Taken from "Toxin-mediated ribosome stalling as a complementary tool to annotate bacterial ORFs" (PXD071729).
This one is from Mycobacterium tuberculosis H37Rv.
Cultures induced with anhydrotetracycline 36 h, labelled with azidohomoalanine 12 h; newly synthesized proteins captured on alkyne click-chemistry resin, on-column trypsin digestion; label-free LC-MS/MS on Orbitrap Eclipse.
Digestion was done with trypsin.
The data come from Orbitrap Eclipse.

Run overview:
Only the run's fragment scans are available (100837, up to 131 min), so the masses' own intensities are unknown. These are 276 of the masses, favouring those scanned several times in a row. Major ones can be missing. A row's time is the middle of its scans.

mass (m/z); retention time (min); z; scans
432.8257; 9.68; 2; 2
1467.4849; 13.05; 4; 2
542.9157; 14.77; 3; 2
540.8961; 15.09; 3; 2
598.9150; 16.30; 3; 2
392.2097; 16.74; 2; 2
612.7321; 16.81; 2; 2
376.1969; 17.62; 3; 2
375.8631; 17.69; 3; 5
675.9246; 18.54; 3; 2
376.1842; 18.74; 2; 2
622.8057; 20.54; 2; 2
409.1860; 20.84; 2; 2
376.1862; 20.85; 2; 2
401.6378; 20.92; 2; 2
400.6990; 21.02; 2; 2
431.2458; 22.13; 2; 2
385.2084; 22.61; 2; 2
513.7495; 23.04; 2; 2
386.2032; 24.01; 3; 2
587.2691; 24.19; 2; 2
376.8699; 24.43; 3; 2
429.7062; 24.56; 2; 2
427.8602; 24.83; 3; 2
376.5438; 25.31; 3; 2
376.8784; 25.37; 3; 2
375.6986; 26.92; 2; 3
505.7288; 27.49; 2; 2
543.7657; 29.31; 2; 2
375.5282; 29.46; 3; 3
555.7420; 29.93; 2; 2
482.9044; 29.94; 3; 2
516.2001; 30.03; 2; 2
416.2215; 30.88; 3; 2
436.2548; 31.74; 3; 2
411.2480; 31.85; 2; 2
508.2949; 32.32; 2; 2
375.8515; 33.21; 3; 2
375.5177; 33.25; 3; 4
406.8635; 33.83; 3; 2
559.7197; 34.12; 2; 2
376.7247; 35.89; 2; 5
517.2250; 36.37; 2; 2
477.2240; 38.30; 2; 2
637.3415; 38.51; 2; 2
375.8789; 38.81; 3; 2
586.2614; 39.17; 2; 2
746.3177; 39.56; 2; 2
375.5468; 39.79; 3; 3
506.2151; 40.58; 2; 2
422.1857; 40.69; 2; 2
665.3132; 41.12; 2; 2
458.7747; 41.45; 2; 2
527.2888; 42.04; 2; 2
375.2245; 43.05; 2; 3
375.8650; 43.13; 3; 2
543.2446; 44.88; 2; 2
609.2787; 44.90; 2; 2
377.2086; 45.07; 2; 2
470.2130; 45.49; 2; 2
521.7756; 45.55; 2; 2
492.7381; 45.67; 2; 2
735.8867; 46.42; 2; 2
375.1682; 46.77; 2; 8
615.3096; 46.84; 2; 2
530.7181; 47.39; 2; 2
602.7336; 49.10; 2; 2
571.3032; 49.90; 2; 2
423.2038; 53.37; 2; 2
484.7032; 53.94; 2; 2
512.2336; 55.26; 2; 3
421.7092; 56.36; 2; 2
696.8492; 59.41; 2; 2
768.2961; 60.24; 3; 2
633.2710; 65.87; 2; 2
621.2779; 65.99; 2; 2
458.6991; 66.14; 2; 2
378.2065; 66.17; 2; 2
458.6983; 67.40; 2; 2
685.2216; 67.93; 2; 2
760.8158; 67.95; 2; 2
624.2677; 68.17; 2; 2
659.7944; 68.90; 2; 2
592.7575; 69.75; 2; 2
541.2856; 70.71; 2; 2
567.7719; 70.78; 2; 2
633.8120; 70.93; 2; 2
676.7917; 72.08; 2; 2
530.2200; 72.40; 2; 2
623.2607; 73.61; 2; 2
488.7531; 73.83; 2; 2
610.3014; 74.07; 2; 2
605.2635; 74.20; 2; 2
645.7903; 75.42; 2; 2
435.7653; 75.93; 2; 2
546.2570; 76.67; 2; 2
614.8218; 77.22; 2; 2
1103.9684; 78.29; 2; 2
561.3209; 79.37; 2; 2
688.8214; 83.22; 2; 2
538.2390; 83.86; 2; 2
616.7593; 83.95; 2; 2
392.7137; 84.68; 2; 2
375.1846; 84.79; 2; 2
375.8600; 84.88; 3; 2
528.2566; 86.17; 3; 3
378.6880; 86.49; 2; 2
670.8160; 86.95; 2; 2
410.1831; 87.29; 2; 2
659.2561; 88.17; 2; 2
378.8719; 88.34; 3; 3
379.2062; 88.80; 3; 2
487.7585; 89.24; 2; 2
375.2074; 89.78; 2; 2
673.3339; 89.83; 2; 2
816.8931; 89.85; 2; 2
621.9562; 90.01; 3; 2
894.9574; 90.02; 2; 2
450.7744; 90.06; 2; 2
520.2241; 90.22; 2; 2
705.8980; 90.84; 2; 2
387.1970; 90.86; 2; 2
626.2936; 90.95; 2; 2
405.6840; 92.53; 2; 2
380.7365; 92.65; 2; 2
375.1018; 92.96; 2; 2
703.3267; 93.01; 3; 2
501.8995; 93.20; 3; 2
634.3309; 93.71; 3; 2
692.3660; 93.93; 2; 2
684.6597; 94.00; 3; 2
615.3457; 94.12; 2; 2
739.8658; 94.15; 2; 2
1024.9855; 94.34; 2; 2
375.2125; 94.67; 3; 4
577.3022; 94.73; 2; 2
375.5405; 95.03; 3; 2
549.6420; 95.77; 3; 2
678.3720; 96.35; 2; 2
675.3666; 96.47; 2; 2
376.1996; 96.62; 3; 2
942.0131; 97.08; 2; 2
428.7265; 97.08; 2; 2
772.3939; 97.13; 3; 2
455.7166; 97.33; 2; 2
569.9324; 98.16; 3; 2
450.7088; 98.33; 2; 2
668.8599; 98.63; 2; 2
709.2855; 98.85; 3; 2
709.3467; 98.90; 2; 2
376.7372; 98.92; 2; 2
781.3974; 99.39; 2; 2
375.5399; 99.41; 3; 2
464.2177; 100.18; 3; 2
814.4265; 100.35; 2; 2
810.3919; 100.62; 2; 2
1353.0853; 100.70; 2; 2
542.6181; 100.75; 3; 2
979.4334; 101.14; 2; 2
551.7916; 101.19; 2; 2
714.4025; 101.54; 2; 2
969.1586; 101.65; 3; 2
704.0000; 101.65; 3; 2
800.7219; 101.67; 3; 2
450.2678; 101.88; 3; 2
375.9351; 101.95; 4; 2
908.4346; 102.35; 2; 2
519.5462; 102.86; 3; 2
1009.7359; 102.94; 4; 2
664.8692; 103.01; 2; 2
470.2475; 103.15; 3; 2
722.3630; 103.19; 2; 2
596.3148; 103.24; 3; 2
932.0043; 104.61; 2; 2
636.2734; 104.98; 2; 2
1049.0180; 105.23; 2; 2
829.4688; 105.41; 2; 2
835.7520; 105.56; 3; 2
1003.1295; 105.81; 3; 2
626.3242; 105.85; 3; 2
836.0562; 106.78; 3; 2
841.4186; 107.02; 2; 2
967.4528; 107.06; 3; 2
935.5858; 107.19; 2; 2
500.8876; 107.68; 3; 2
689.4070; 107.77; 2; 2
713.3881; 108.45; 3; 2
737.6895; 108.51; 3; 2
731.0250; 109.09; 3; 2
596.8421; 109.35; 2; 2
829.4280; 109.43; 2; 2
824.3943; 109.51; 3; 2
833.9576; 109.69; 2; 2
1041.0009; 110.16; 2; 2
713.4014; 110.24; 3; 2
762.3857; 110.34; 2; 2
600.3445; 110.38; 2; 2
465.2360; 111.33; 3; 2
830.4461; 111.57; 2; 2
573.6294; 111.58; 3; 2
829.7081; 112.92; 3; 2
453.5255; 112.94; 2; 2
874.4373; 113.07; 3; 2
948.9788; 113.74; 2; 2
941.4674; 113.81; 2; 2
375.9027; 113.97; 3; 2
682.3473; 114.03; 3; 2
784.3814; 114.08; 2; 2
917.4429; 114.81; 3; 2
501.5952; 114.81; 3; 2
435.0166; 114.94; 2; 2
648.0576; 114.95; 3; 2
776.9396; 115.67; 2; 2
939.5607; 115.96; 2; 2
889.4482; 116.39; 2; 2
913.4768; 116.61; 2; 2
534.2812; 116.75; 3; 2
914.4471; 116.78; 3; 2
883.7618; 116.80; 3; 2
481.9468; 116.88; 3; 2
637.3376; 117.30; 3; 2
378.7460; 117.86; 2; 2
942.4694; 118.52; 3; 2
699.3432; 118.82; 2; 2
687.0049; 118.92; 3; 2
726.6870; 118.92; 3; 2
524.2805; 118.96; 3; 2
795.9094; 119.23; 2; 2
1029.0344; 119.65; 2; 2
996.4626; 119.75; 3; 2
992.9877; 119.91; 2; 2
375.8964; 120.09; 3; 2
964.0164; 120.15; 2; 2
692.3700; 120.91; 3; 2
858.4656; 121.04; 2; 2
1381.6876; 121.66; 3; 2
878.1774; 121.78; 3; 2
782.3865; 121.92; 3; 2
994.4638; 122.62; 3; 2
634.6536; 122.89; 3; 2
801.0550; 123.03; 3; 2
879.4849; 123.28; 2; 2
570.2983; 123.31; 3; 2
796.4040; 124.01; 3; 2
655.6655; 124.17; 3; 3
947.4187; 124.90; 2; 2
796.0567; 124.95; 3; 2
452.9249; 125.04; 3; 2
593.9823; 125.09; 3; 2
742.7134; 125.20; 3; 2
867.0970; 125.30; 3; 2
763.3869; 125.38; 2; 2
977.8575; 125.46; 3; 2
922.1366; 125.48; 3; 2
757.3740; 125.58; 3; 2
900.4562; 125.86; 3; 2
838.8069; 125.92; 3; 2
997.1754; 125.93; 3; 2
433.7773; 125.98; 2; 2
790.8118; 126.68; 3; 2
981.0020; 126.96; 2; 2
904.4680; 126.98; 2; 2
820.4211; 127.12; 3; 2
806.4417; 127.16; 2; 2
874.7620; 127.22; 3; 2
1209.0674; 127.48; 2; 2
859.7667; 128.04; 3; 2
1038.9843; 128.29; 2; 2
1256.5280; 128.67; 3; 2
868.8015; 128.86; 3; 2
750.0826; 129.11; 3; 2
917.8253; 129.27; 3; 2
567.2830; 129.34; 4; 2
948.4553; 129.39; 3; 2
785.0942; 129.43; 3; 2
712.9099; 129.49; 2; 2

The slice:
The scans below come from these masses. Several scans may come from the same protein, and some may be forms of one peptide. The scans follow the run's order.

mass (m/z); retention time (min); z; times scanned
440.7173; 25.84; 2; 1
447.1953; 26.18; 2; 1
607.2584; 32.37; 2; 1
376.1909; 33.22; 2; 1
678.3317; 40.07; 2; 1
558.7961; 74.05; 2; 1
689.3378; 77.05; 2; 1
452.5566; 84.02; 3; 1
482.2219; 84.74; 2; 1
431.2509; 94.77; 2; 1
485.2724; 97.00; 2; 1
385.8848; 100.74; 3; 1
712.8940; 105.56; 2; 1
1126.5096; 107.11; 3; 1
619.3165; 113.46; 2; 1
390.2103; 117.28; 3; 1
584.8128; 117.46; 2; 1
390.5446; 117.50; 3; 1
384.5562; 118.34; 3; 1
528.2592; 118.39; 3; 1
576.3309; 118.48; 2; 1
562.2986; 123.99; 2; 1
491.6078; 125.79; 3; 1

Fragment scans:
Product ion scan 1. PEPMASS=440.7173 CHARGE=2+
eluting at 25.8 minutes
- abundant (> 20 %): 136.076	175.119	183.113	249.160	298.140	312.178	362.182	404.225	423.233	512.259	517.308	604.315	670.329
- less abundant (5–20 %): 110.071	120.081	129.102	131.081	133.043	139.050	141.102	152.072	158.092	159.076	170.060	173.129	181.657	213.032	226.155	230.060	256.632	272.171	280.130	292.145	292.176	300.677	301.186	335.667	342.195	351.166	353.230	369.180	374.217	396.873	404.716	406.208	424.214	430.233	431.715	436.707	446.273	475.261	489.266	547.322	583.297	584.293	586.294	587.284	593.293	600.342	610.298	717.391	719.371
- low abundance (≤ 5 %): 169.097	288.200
Assignments:
ion	m/z
y1	175.119
y2	312.178
y4	512.259
y4(2+)	256.632
y5	583.297
y6	670.329
y6(2+)	335.667
b3	298.140
b4	369.180
y1-NH3	158.092
b3-H2O	280.130
b4-H2O	351.166
a2	183.113
precursor-H2O(2+)	431.715
imm. H	110.071
Peptide matches: {"(pyro)-QVSAAEHR": 0.99}

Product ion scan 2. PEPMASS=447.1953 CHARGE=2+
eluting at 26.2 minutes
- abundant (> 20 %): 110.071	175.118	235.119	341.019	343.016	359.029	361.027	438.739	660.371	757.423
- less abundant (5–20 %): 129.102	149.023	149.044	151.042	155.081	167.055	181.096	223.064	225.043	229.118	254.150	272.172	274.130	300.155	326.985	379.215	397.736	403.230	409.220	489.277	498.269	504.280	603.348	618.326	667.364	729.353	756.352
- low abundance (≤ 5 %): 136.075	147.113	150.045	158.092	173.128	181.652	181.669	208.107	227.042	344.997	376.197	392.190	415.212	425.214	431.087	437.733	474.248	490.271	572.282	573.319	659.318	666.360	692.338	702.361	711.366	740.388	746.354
Assignments:
ion	m/z
y1	175.118
y3	409.220
y4	572.282
y5	659.318
y6	746.354
y1-NH3	158.092
y3-NH3	392.190
imm. Y	136.075
Peptide matches: {"M(ox)SSYYAR": 0.90}

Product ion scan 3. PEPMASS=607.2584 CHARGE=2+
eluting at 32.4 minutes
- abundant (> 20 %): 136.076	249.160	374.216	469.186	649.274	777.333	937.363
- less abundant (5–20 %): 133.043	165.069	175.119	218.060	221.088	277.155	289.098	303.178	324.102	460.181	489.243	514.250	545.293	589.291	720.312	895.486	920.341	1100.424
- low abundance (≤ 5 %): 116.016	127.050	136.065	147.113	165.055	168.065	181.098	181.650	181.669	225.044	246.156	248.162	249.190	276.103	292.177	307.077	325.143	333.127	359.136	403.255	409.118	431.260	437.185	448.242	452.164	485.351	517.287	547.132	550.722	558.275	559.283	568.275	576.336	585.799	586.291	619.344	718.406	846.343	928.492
Assignments:
ion	m/z
y1	175.119
y2	246.156
y3	303.178
y4	374.216
y5	489.243
y6	649.274
y6(2+)	325.143
y7	720.312
y8	777.333
y9	937.363
y9(2+)	469.186
y10	1100.424
y10(2+)	550.722
b2	277.155
b3	437.185
y9-NH3	920.341
y9-H2O(2+)	460.181
a2	249.160
int(C(cam)G)	218.060
int(C(cam)GA)	289.098
int(YC(cam))	324.102
int(YC(cam)GA)	452.164
imm. C(cam)	133.043
imm. Y	136.076
Peptide matches: {"LYC(cam)GAC(cam)DAGAR": 0.99}

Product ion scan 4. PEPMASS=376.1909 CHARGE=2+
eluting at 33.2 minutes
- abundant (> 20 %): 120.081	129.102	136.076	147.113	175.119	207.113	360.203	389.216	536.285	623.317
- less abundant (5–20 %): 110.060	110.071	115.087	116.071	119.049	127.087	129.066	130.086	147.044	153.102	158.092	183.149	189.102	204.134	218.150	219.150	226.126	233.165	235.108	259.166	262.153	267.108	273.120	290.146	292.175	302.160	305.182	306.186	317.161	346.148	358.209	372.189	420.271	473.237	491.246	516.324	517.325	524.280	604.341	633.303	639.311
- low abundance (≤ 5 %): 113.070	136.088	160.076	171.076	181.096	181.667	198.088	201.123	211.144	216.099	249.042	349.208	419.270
Assignments:
ion	m/z
y1	175.119
y2	290.146
y3	389.216
y4	536.285
y5	623.317
b2	129.066
b3	216.099
y1-NH3	158.092
y2-NH3	273.120
y3-NH3	372.189
b3-H2O	198.088
imm. F	120.081
Peptide matches: {"GASFVDR": 0.99}

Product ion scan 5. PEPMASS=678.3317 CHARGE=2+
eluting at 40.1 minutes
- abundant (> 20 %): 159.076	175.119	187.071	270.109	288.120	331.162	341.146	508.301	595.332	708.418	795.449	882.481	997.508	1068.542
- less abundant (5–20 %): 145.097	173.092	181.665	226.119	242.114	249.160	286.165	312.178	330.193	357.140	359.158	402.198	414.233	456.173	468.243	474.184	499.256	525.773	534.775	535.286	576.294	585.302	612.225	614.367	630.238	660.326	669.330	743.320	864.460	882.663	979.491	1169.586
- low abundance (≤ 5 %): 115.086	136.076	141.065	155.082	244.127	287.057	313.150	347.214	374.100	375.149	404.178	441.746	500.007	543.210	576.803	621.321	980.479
Assignments:
ion	m/z
y1	175.119
y2	312.178
y4	508.301
y5	595.332
y6	708.418
y7	795.449
y8	882.481
y8(2+)	441.746
y9	997.508
y9(2+)	499.256
y10	1068.542
y10(2+)	534.775
y11	1169.586
y11(2+)	585.302
b2	187.071
b3	288.120
b4	359.158
b5	474.184
y8-H2O	864.460
y9-H2O	979.491
y9-NH3	980.479
y10-H2O(2+)	525.773
y11-H2O(2+)	576.294
b3-H2O	270.109
b4-H2O	341.146
b5-H2O	456.173
b6-H2O	543.210
b7-H2O	630.238
b8-H2O	743.320
a2	159.076
a4	331.162
precursor-H2O(2+)	669.330
int(AT-CO)	145.097
int(AT-H2O)	155.082
int(AT)	173.092
int(TADS)	375.149
Peptide matches: {"DATADSSLSPVHR": 0.99}

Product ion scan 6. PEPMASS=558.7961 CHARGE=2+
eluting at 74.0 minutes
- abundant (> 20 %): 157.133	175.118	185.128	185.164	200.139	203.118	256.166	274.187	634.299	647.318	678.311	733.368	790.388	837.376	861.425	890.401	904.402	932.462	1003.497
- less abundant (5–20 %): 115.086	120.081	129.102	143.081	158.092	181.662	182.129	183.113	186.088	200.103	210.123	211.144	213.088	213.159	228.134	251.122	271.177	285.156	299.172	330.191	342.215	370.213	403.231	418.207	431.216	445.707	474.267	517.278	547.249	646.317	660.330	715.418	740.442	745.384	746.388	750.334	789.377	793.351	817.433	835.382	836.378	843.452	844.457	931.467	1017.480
Assignments:
ion	m/z
y1	175.118
y2	274.187
y3	403.231
y4	474.267
y5	634.299
y6	733.368
y7	790.388
y8	861.425
y8(2+)	431.216
y9	932.462
y10	1003.497
b2	185.128
b3	256.166
y1-NH3	158.092
a2	157.133
int(AA-CO)	115.086
int(AA)	143.081
int(AAG)	200.103
int(AGV)	228.134
int(AAGV)	299.172
Peptide matches: {"LAAAGVC(cam)AEVR": 0.99}
Likely also present: VLDELEGEGR [z=2] - b2 213.159, y4 418.207, y5 547.249, y6 660.330, y7 789.377, y8 904.402, y9 1017.480

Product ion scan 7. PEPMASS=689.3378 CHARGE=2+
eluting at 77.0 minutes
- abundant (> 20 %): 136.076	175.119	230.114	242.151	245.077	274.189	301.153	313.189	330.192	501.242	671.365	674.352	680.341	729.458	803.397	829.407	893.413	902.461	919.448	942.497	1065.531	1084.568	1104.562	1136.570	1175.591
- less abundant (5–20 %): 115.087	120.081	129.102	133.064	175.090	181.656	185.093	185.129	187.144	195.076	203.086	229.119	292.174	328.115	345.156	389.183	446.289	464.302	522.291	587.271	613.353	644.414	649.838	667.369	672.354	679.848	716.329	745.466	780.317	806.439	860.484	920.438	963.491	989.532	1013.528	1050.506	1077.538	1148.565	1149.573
Assignments:
ion	m/z
y1	175.119
y2	274.189
y6	644.414
y7	745.466
y8	860.484
y9	989.532
y10	1104.562
y11	1175.591
b2	203.086
a2	175.090
precursor-H2O(2+)	680.341
Peptide matches: {"MAADEDTVAVTVR": 0.99}

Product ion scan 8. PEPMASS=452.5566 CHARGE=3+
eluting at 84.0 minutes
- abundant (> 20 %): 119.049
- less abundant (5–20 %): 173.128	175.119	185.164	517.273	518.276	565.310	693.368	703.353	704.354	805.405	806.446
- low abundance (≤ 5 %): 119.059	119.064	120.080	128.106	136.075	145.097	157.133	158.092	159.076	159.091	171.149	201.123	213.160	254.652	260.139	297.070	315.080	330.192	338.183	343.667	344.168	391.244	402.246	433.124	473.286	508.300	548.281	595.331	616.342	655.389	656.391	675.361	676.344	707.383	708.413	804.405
Same neutral mass as scan 5, in a different charge state, but 44 min later. The peaks in common include that scan's y1, y4, y5 and y6.
Assignments:
ion	m/z
y1	175.119
y4	508.300
y4(2+)	254.652
y5	595.331
y6	708.413
y1-NH3	158.092
a2	159.076
Peptide matches: {"DATADSSLSPVHR": 0.90}

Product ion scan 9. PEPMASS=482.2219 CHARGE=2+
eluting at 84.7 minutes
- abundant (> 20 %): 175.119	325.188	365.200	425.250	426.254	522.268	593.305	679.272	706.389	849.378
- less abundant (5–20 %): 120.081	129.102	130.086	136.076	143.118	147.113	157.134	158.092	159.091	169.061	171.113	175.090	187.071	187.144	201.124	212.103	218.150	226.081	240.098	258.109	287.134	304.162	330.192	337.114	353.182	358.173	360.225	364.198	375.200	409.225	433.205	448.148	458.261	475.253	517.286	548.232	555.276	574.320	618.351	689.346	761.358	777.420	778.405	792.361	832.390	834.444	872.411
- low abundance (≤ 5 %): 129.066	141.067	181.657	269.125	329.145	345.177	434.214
Assignments:
ion	m/z
y1	175.119
y4	517.286
y6	761.358
y7	832.390
y1-NH3	158.092
a2	175.090
imm. W	159.091
Peptide matches: {"MAEDGWVR": 0.90}
Likely also present: KTDLNANDVDAAAK [z=3] - y1 147.113, y2 218.150, b3 345.177, y4 360.225, b4 458.261, y5 475.253, y6 574.320, y7 689.346, b8 872.411

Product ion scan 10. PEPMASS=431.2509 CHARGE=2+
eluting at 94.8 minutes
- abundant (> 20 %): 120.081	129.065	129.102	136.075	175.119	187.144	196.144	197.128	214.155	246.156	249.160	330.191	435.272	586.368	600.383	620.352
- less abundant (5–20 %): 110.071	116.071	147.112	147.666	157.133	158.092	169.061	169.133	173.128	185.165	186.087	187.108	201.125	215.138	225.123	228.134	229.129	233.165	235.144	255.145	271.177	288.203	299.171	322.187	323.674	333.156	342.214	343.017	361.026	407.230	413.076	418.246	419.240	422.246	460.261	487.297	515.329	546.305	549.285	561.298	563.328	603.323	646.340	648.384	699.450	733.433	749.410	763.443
Assignments:
ion	m/z
y1	175.119
y2	288.203
y3	435.272
y4	563.328
y5	620.352
y6	733.433
b3	299.171
y1-NH3	158.092
y3-NH3	418.246
y4-NH3	546.305
y5-NH3	603.323
b2-NH3	225.123
a2	214.155
a3	271.177
precursor-H2O(2+)	422.246
int(GQF)	333.156
imm. F	120.081
Peptide matches: {"QIGQFIR": 0.99}

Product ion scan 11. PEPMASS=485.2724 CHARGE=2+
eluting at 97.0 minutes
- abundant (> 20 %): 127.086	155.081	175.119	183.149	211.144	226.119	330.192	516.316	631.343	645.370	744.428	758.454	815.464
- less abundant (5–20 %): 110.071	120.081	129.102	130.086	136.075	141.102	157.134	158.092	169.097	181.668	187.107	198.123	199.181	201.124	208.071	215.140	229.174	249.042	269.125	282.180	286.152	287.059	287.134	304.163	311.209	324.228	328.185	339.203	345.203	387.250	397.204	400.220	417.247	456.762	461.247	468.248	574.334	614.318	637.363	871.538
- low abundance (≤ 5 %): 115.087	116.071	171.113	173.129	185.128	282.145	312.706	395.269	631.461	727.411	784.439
Assignments:
ion	m/z
y1	175.119
y2	304.163
y3	417.247
y4	516.316
y5	631.343
y6	744.428
y7	815.464
y8(2+)	456.762
b2	155.081
b3	226.119
b4	339.203
y1-NH3	158.092
y2-H2O	286.152
y2-NH3	287.134
y3-NH3	400.220
y5-NH3	614.318
a2	127.086
a3	198.123
a4	311.209
int(PA-CO)	141.102
int(AL-CO)	157.134
int(PA)	169.097
int(AL)	185.128
int(PAL)	282.180
int(LDV)	328.185
Peptide matches: {"GPALDVLER": 0.99}

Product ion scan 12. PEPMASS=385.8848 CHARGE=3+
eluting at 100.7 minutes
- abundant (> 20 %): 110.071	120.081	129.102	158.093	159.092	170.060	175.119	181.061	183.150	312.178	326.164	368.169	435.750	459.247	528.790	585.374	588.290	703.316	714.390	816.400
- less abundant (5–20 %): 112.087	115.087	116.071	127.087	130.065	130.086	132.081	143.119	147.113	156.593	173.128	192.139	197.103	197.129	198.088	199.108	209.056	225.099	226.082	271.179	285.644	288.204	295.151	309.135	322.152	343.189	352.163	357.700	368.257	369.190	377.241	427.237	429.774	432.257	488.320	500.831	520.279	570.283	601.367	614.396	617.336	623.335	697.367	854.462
Assignments:
ion	m/z
y1	175.119
y4	432.257
y6	617.336
y7	714.390
y7(2+)	357.700
y8(2+)	435.750
y9(2+)	528.790
y1-NH3	158.093
y7-NH3	697.367
y8-NH3(2+)	427.237
y9-NH3(2+)	520.279
imm. R-NH3	112.087
imm. W	159.092
Peptide matches: {"VWRPGQGTVR": 0.99}

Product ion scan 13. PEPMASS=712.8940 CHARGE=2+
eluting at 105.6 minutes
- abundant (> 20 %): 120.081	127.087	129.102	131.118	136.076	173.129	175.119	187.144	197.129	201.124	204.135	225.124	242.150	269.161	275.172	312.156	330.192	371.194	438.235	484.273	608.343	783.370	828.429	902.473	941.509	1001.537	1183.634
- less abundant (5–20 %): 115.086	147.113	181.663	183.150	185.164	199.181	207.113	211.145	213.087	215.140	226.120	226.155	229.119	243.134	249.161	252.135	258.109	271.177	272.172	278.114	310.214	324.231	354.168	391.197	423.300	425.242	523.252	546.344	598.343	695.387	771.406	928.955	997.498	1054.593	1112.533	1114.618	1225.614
Assignments:
ion	m/z
y1	147.113
y2	204.135
y3	275.172
y4	438.235
y6	608.343
y7	771.406
y8	828.429
y9	941.509
y10	1054.593
y11	1183.634
b2	242.150
b3	371.194
b4	484.273
y1-H2O	129.102
b2-NH3	225.124
b3-NH3	354.168
int(GYG)	278.114
int(IGYG)	391.197
imm. Y	136.076
Peptide matches: {"LQELIGYGLYAGK": 0.99}

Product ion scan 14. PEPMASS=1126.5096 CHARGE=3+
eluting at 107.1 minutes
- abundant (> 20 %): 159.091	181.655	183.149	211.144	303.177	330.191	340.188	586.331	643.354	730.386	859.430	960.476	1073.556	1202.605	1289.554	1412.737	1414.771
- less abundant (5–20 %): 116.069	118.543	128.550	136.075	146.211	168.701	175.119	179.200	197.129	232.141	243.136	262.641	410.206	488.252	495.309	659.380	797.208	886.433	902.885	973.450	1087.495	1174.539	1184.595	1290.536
Assignments:
ion	m/z
y1	175.119
y2	232.141
y3	303.177
y6	586.331
y7	643.354
y8	730.386
y9	859.430
y10	960.476
y11	1073.556
y12	1202.605
y14	1412.737
b4	495.309
b9	973.450
b10	1087.495
b11	1174.539
b12	1289.554
y12-H2O	1184.595
int(PL-CO)	183.149
int(PL)	211.144
int(IE)	243.136
int(PIE)	340.188
imm. W	159.091
Peptide matches: {"RPLQSSGC(cam)SNSDSC(cam)WDGAPIEITESGPSVAGR": 0.99}

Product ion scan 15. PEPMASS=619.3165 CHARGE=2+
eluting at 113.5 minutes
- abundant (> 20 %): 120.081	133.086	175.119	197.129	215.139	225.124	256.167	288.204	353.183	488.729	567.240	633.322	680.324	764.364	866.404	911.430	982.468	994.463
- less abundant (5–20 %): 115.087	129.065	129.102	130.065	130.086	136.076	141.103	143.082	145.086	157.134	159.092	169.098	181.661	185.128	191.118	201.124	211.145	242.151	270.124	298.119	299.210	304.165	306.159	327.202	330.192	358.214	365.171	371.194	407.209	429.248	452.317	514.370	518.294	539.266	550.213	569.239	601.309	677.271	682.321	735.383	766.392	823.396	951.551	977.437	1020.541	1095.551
Assignments:
ion	m/z
y1	175.119
y2	288.204
y4	518.294
y5	633.322
y6	764.364
y7	911.430
y8	982.468
y9	1095.551
b2	143.082
b3	256.167
b4	327.202
a2	115.087
a4	299.210
imm. F	120.081
Peptide matches: {"AALAFMDTELR": 0.99}
Likely also present: ELQWLC(cam)TMR [z=2] - y2 306.159, b3 371.194, y3 407.209, y4 567.240, y5 680.324, y6 866.404, y7 994.463

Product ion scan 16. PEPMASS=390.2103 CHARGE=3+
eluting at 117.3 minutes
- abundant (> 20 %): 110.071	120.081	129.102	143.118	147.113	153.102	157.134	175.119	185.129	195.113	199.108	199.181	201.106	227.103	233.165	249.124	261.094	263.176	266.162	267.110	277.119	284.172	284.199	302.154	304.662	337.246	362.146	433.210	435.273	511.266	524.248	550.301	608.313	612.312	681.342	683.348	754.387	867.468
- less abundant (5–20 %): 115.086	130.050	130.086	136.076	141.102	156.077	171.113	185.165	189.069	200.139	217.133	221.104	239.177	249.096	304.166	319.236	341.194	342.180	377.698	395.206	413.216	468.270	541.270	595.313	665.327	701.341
Assignments:
ion	m/z
y1	147.113
y2	284.172
y3	413.216
y4	541.270
y5	612.312
y6	683.348
y6(2+)	342.180
y7	754.387
y7(2+)	377.698
y8	867.468
b2	189.069
b3	302.154
y1-H2O	129.102
y1-NH3	130.086
y2-H2O	266.162
y3-H2O	395.206
y4-NH3	524.248
b5-H2O	468.270
int(GLL)	284.199
imm. H	110.071
Peptide matches: {"MGLLAAAQEHK": 0.99}

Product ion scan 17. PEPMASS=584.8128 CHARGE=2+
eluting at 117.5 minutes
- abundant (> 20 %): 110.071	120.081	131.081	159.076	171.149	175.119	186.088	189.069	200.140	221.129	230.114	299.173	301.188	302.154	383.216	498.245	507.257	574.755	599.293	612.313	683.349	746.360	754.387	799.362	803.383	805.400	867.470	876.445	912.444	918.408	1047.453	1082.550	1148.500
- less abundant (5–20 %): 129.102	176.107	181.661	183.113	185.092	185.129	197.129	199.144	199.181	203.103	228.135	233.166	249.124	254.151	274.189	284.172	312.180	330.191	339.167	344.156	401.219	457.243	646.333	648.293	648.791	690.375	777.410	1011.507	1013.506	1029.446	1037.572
Same neutral mass as scan 16, at another charge and at about the same time. Shared peaks include that scan's b2, b3, y2, y5, y6, y7 and y8.
Assignments:
ion	m/z
y2	284.172
y5	612.313
y6	683.349
y7	754.387
y8	867.470
y10	1037.572
b2	189.069
b3	302.154
y1-H2O	129.102
imm. H	110.071
Peptide matches: {"MGLLAAAQEHK": 0.99}
Likely also present: SAANLFTEDGFTDAHR [z=3] - b2 159.076, y1 175.119, b3 230.114, y2 312.180, b4 344.156, y3 383.216, b5 457.243, y4 498.245, y5 599.293, y6 746.360, y7 803.383, y8 918.408, y9 1047.453, y10 1148.500

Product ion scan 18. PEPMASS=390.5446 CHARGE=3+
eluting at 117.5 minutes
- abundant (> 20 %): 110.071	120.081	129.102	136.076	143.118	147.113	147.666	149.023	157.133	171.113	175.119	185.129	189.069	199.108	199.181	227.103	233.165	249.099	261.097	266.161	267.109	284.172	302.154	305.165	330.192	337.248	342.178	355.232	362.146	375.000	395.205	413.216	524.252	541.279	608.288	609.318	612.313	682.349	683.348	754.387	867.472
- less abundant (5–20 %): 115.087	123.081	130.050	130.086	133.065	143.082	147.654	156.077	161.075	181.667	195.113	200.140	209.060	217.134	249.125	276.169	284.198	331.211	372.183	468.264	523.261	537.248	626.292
Assignments:
ion	m/z
y1	147.113
y2	284.172
y3	413.216
y4	541.279
y5	612.313
y6	683.348
y6(2+)	342.178
y7	754.387
y8	867.472
b2	189.069
b3	302.154
y1-H2O	129.102
y1-NH3	130.086
y2-H2O	266.161
y3-H2O	395.205
y4-H2O	523.261
y4-NH3	524.252
b5-H2O	468.264
a2	161.075
int(GLL)	284.198
imm. H	110.071
Peptide matches: {"MGLLAAAQEHK with an M+1 precursor": 0.99}

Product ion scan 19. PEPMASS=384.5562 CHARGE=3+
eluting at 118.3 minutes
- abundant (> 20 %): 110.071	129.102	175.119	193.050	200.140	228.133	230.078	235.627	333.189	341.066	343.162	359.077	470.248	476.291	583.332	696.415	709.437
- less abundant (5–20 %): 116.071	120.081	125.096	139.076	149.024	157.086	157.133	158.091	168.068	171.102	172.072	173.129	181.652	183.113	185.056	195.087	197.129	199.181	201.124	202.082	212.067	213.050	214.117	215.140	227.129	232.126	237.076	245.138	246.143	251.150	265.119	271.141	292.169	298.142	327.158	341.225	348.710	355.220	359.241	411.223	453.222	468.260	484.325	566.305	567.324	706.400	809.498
Assignments:
ion	m/z
y1	175.119
y3	333.189
y4	470.248
y4(2+)	235.627
y5	583.332
y5(2+)	292.169
y6	696.415
y6(2+)	348.710
y7	809.498
b3	343.162
y1-NH3	158.091
y4-NH3	453.222
y5-NH3	566.305
a2	201.124
imm. H	110.071
Peptide matches: {"IDNLLLHGTR": 0.99}

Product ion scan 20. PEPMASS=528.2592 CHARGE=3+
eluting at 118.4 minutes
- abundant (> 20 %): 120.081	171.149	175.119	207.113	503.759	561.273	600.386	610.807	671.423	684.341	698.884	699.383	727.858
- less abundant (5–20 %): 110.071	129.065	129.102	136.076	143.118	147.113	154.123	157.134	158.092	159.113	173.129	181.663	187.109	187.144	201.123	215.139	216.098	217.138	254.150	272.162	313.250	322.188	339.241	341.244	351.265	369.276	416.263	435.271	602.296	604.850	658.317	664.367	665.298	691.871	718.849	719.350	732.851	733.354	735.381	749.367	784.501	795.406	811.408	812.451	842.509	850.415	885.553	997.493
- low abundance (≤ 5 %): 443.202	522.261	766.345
Compared with scan 4, this peptide measures about 831.39 Da heavier. Shared peaks include scan 4's b2, b3 and y1.
Assignments:
ion	m/z
y1	175.119
y2	322.188
y3	435.271
y6	735.381
y7	850.415
y8(2+)	503.759
y9(2+)	561.273
y10(2+)	610.807
y11(2+)	684.341
y12(2+)	727.858
b2	129.065
b3	216.098
b7	733.354
y1-NH3	158.092
y10-NH3(2+)	602.296
y12-H2O(2+)	718.849
y12-NH3(2+)	719.350
precursor-H2O(3+)	522.261
int(RDGN)	443.202
imm. F	120.081
Peptide matches: {"GASFVDRDGNELFR": 0.99}
Likely also present: GLTIAALQLR [z=2] - b3 272.162, y3 416.263, y5 600.386, y6 671.423, y7 784.501, y8 885.553

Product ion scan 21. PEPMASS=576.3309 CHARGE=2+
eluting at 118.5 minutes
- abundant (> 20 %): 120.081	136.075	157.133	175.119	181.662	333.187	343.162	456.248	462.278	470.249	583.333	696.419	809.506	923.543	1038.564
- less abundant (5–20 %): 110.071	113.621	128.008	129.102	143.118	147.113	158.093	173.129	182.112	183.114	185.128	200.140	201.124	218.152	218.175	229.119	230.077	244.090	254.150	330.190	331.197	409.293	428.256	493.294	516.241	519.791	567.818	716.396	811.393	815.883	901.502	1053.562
Same neutral mass as scan 19, in a different charge state and at about the same time. Recurring here: that scan's b3, y1, y3, y4, y5, y6 and y7.
Assignments:
ion	m/z
y1	175.119
y3	333.187
y4	470.249
y5	583.333
y6	696.419
y7	809.506
y8	923.543
y8(2+)	462.278
y9	1038.564
y9(2+)	519.791
b2	229.119
b3	343.162
b4	456.248
y1-NH3	158.093
a2	201.124
precursor-NH3(2+)	567.818
int(DN)	230.077
imm. H	110.071
Peptide matches: {"IDNLLLHGTR": 0.99}

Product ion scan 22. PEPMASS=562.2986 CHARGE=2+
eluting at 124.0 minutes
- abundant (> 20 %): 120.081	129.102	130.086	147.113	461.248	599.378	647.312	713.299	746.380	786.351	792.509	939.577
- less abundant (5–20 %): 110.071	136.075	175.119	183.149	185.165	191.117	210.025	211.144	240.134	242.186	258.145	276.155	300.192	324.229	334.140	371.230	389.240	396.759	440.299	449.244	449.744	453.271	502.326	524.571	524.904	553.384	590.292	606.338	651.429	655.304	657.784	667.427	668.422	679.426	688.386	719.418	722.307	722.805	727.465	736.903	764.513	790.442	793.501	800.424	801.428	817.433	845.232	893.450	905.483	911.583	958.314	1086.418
Assignments:
ion	m/z
y1	175.119
y5	606.338
y6	719.418
y8	905.483
b3	334.140
a2	191.117
imm. F	120.081
Peptide matches: {"AFDALAAW(kyn)VR": 0.35, "something unlisted": 0.65}

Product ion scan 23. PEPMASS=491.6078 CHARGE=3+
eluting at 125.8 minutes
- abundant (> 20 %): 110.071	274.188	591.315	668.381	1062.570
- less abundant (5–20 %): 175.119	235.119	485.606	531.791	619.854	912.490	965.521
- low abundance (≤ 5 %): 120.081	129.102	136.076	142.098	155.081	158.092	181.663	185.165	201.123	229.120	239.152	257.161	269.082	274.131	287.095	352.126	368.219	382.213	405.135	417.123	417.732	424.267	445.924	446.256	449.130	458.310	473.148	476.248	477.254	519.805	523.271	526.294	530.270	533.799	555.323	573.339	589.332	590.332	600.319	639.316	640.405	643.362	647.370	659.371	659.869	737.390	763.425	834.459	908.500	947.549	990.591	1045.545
Assignments:
ion	m/z
y1	175.119
y2	274.188
y5	573.339
y9	912.490
y12(2+)	619.854
y13(2+)	668.381
y13(3+)	445.924
b2	235.119
b12(2+)	600.319
y1-NH3	158.092
y2-NH3	257.161
y5-H2O	555.323
y10-NH3(2+)	526.294
y13-H2O(2+)	659.371
y13-NH3(2+)	659.869
b3-H2O	274.131
b10-H2O(2+)	477.254
b11-H2O(2+)	533.799
b12-H2O(2+)	591.315
precursor-H2O(3+)	485.606
int(PG)	155.081
int(ID-CO)	201.123
int(ID)	229.120
int(PGLR)	424.267
imm. H	110.071
y13(3+)+i	446.256
Peptide matches: {"HPGLRPGGQAIDVR": 0.90}

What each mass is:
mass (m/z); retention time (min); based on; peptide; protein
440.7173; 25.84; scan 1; (pyro)-QVSAAEHR; nadD
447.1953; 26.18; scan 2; M(ox)SSYYAR; lipF
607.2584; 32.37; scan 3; LYC(cam)GAC(cam)DAGAR; nadD
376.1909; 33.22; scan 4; GASFVDR; Rv1260
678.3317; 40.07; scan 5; DATADSSLSPVHR; lipF
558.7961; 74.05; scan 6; LAAAGVC(cam)AEVR; lipF
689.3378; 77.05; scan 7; MAADEDTVAVTVR; mtrB
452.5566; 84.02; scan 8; DATADSSLSPVHR; lipF
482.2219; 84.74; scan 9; MAEDGWVR; Rv1260
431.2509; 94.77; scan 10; QIGQFIR; lipF
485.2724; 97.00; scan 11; GPALDVLER; Rv1260
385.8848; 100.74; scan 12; VWRPGQGTVR; lipF
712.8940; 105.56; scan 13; LQELIGYGLYAGK; Rv3633
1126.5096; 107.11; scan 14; RPLQSSGC(cam)SNSDSC(cam)WDGAPIEITESGPSVAGR; lipF
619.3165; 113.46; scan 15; AALAFMDTELR; Rv1260
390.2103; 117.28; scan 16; MGLLAAAQEHK; Rv1260
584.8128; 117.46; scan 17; MGLLAAAQEHK; Rv1260
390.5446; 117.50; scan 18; MGLLAAAQEHK with an M+1 precursor; Rv1260
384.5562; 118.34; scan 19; IDNLLLHGTR; Rv3633
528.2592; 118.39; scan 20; GASFVDRDGNELFR; Rv1260
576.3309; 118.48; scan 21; IDNLLLHGTR; Rv3633
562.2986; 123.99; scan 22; AFDALAAW(kyn)VR (only a guess); lipF, if the peptide is right
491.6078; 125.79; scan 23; HPGLRPGGQAIDVR; Rv1260

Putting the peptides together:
- Scans 1 and 3: 2 peptides of Probable nicotinate-nucleotide adenylyltransferase (nadD, P9WJJ5). These scans cover residues 45-52 and 193-203 of its 214 residues.
- Scans 2, 5, 6, 8, 10, 12 and 14: 6 peptides of Carboxylesterase/phospholipase LipF (lipF, O06350). These scans cover residues 1-39, 75-84, 298-308 and 333-352 of its 373 residues. Scan 22 may belong here too.
- Scans 4, 9, 11, 15, 16, 17, 18, 20 and 23: 7 peptides of Uncharacterized protein Rv1260 (Rv1260, P9WM51). These scans cover residues 33-66, 71-84, 219-229 and 246-253 of its 372 residues.
- Scans 13, 19 and 21: 2 peptides of Uncharacterized protein Rv3633 (Rv3633, P9WI89). These scans cover residues 77-86 and 245-257 of its 291 residues.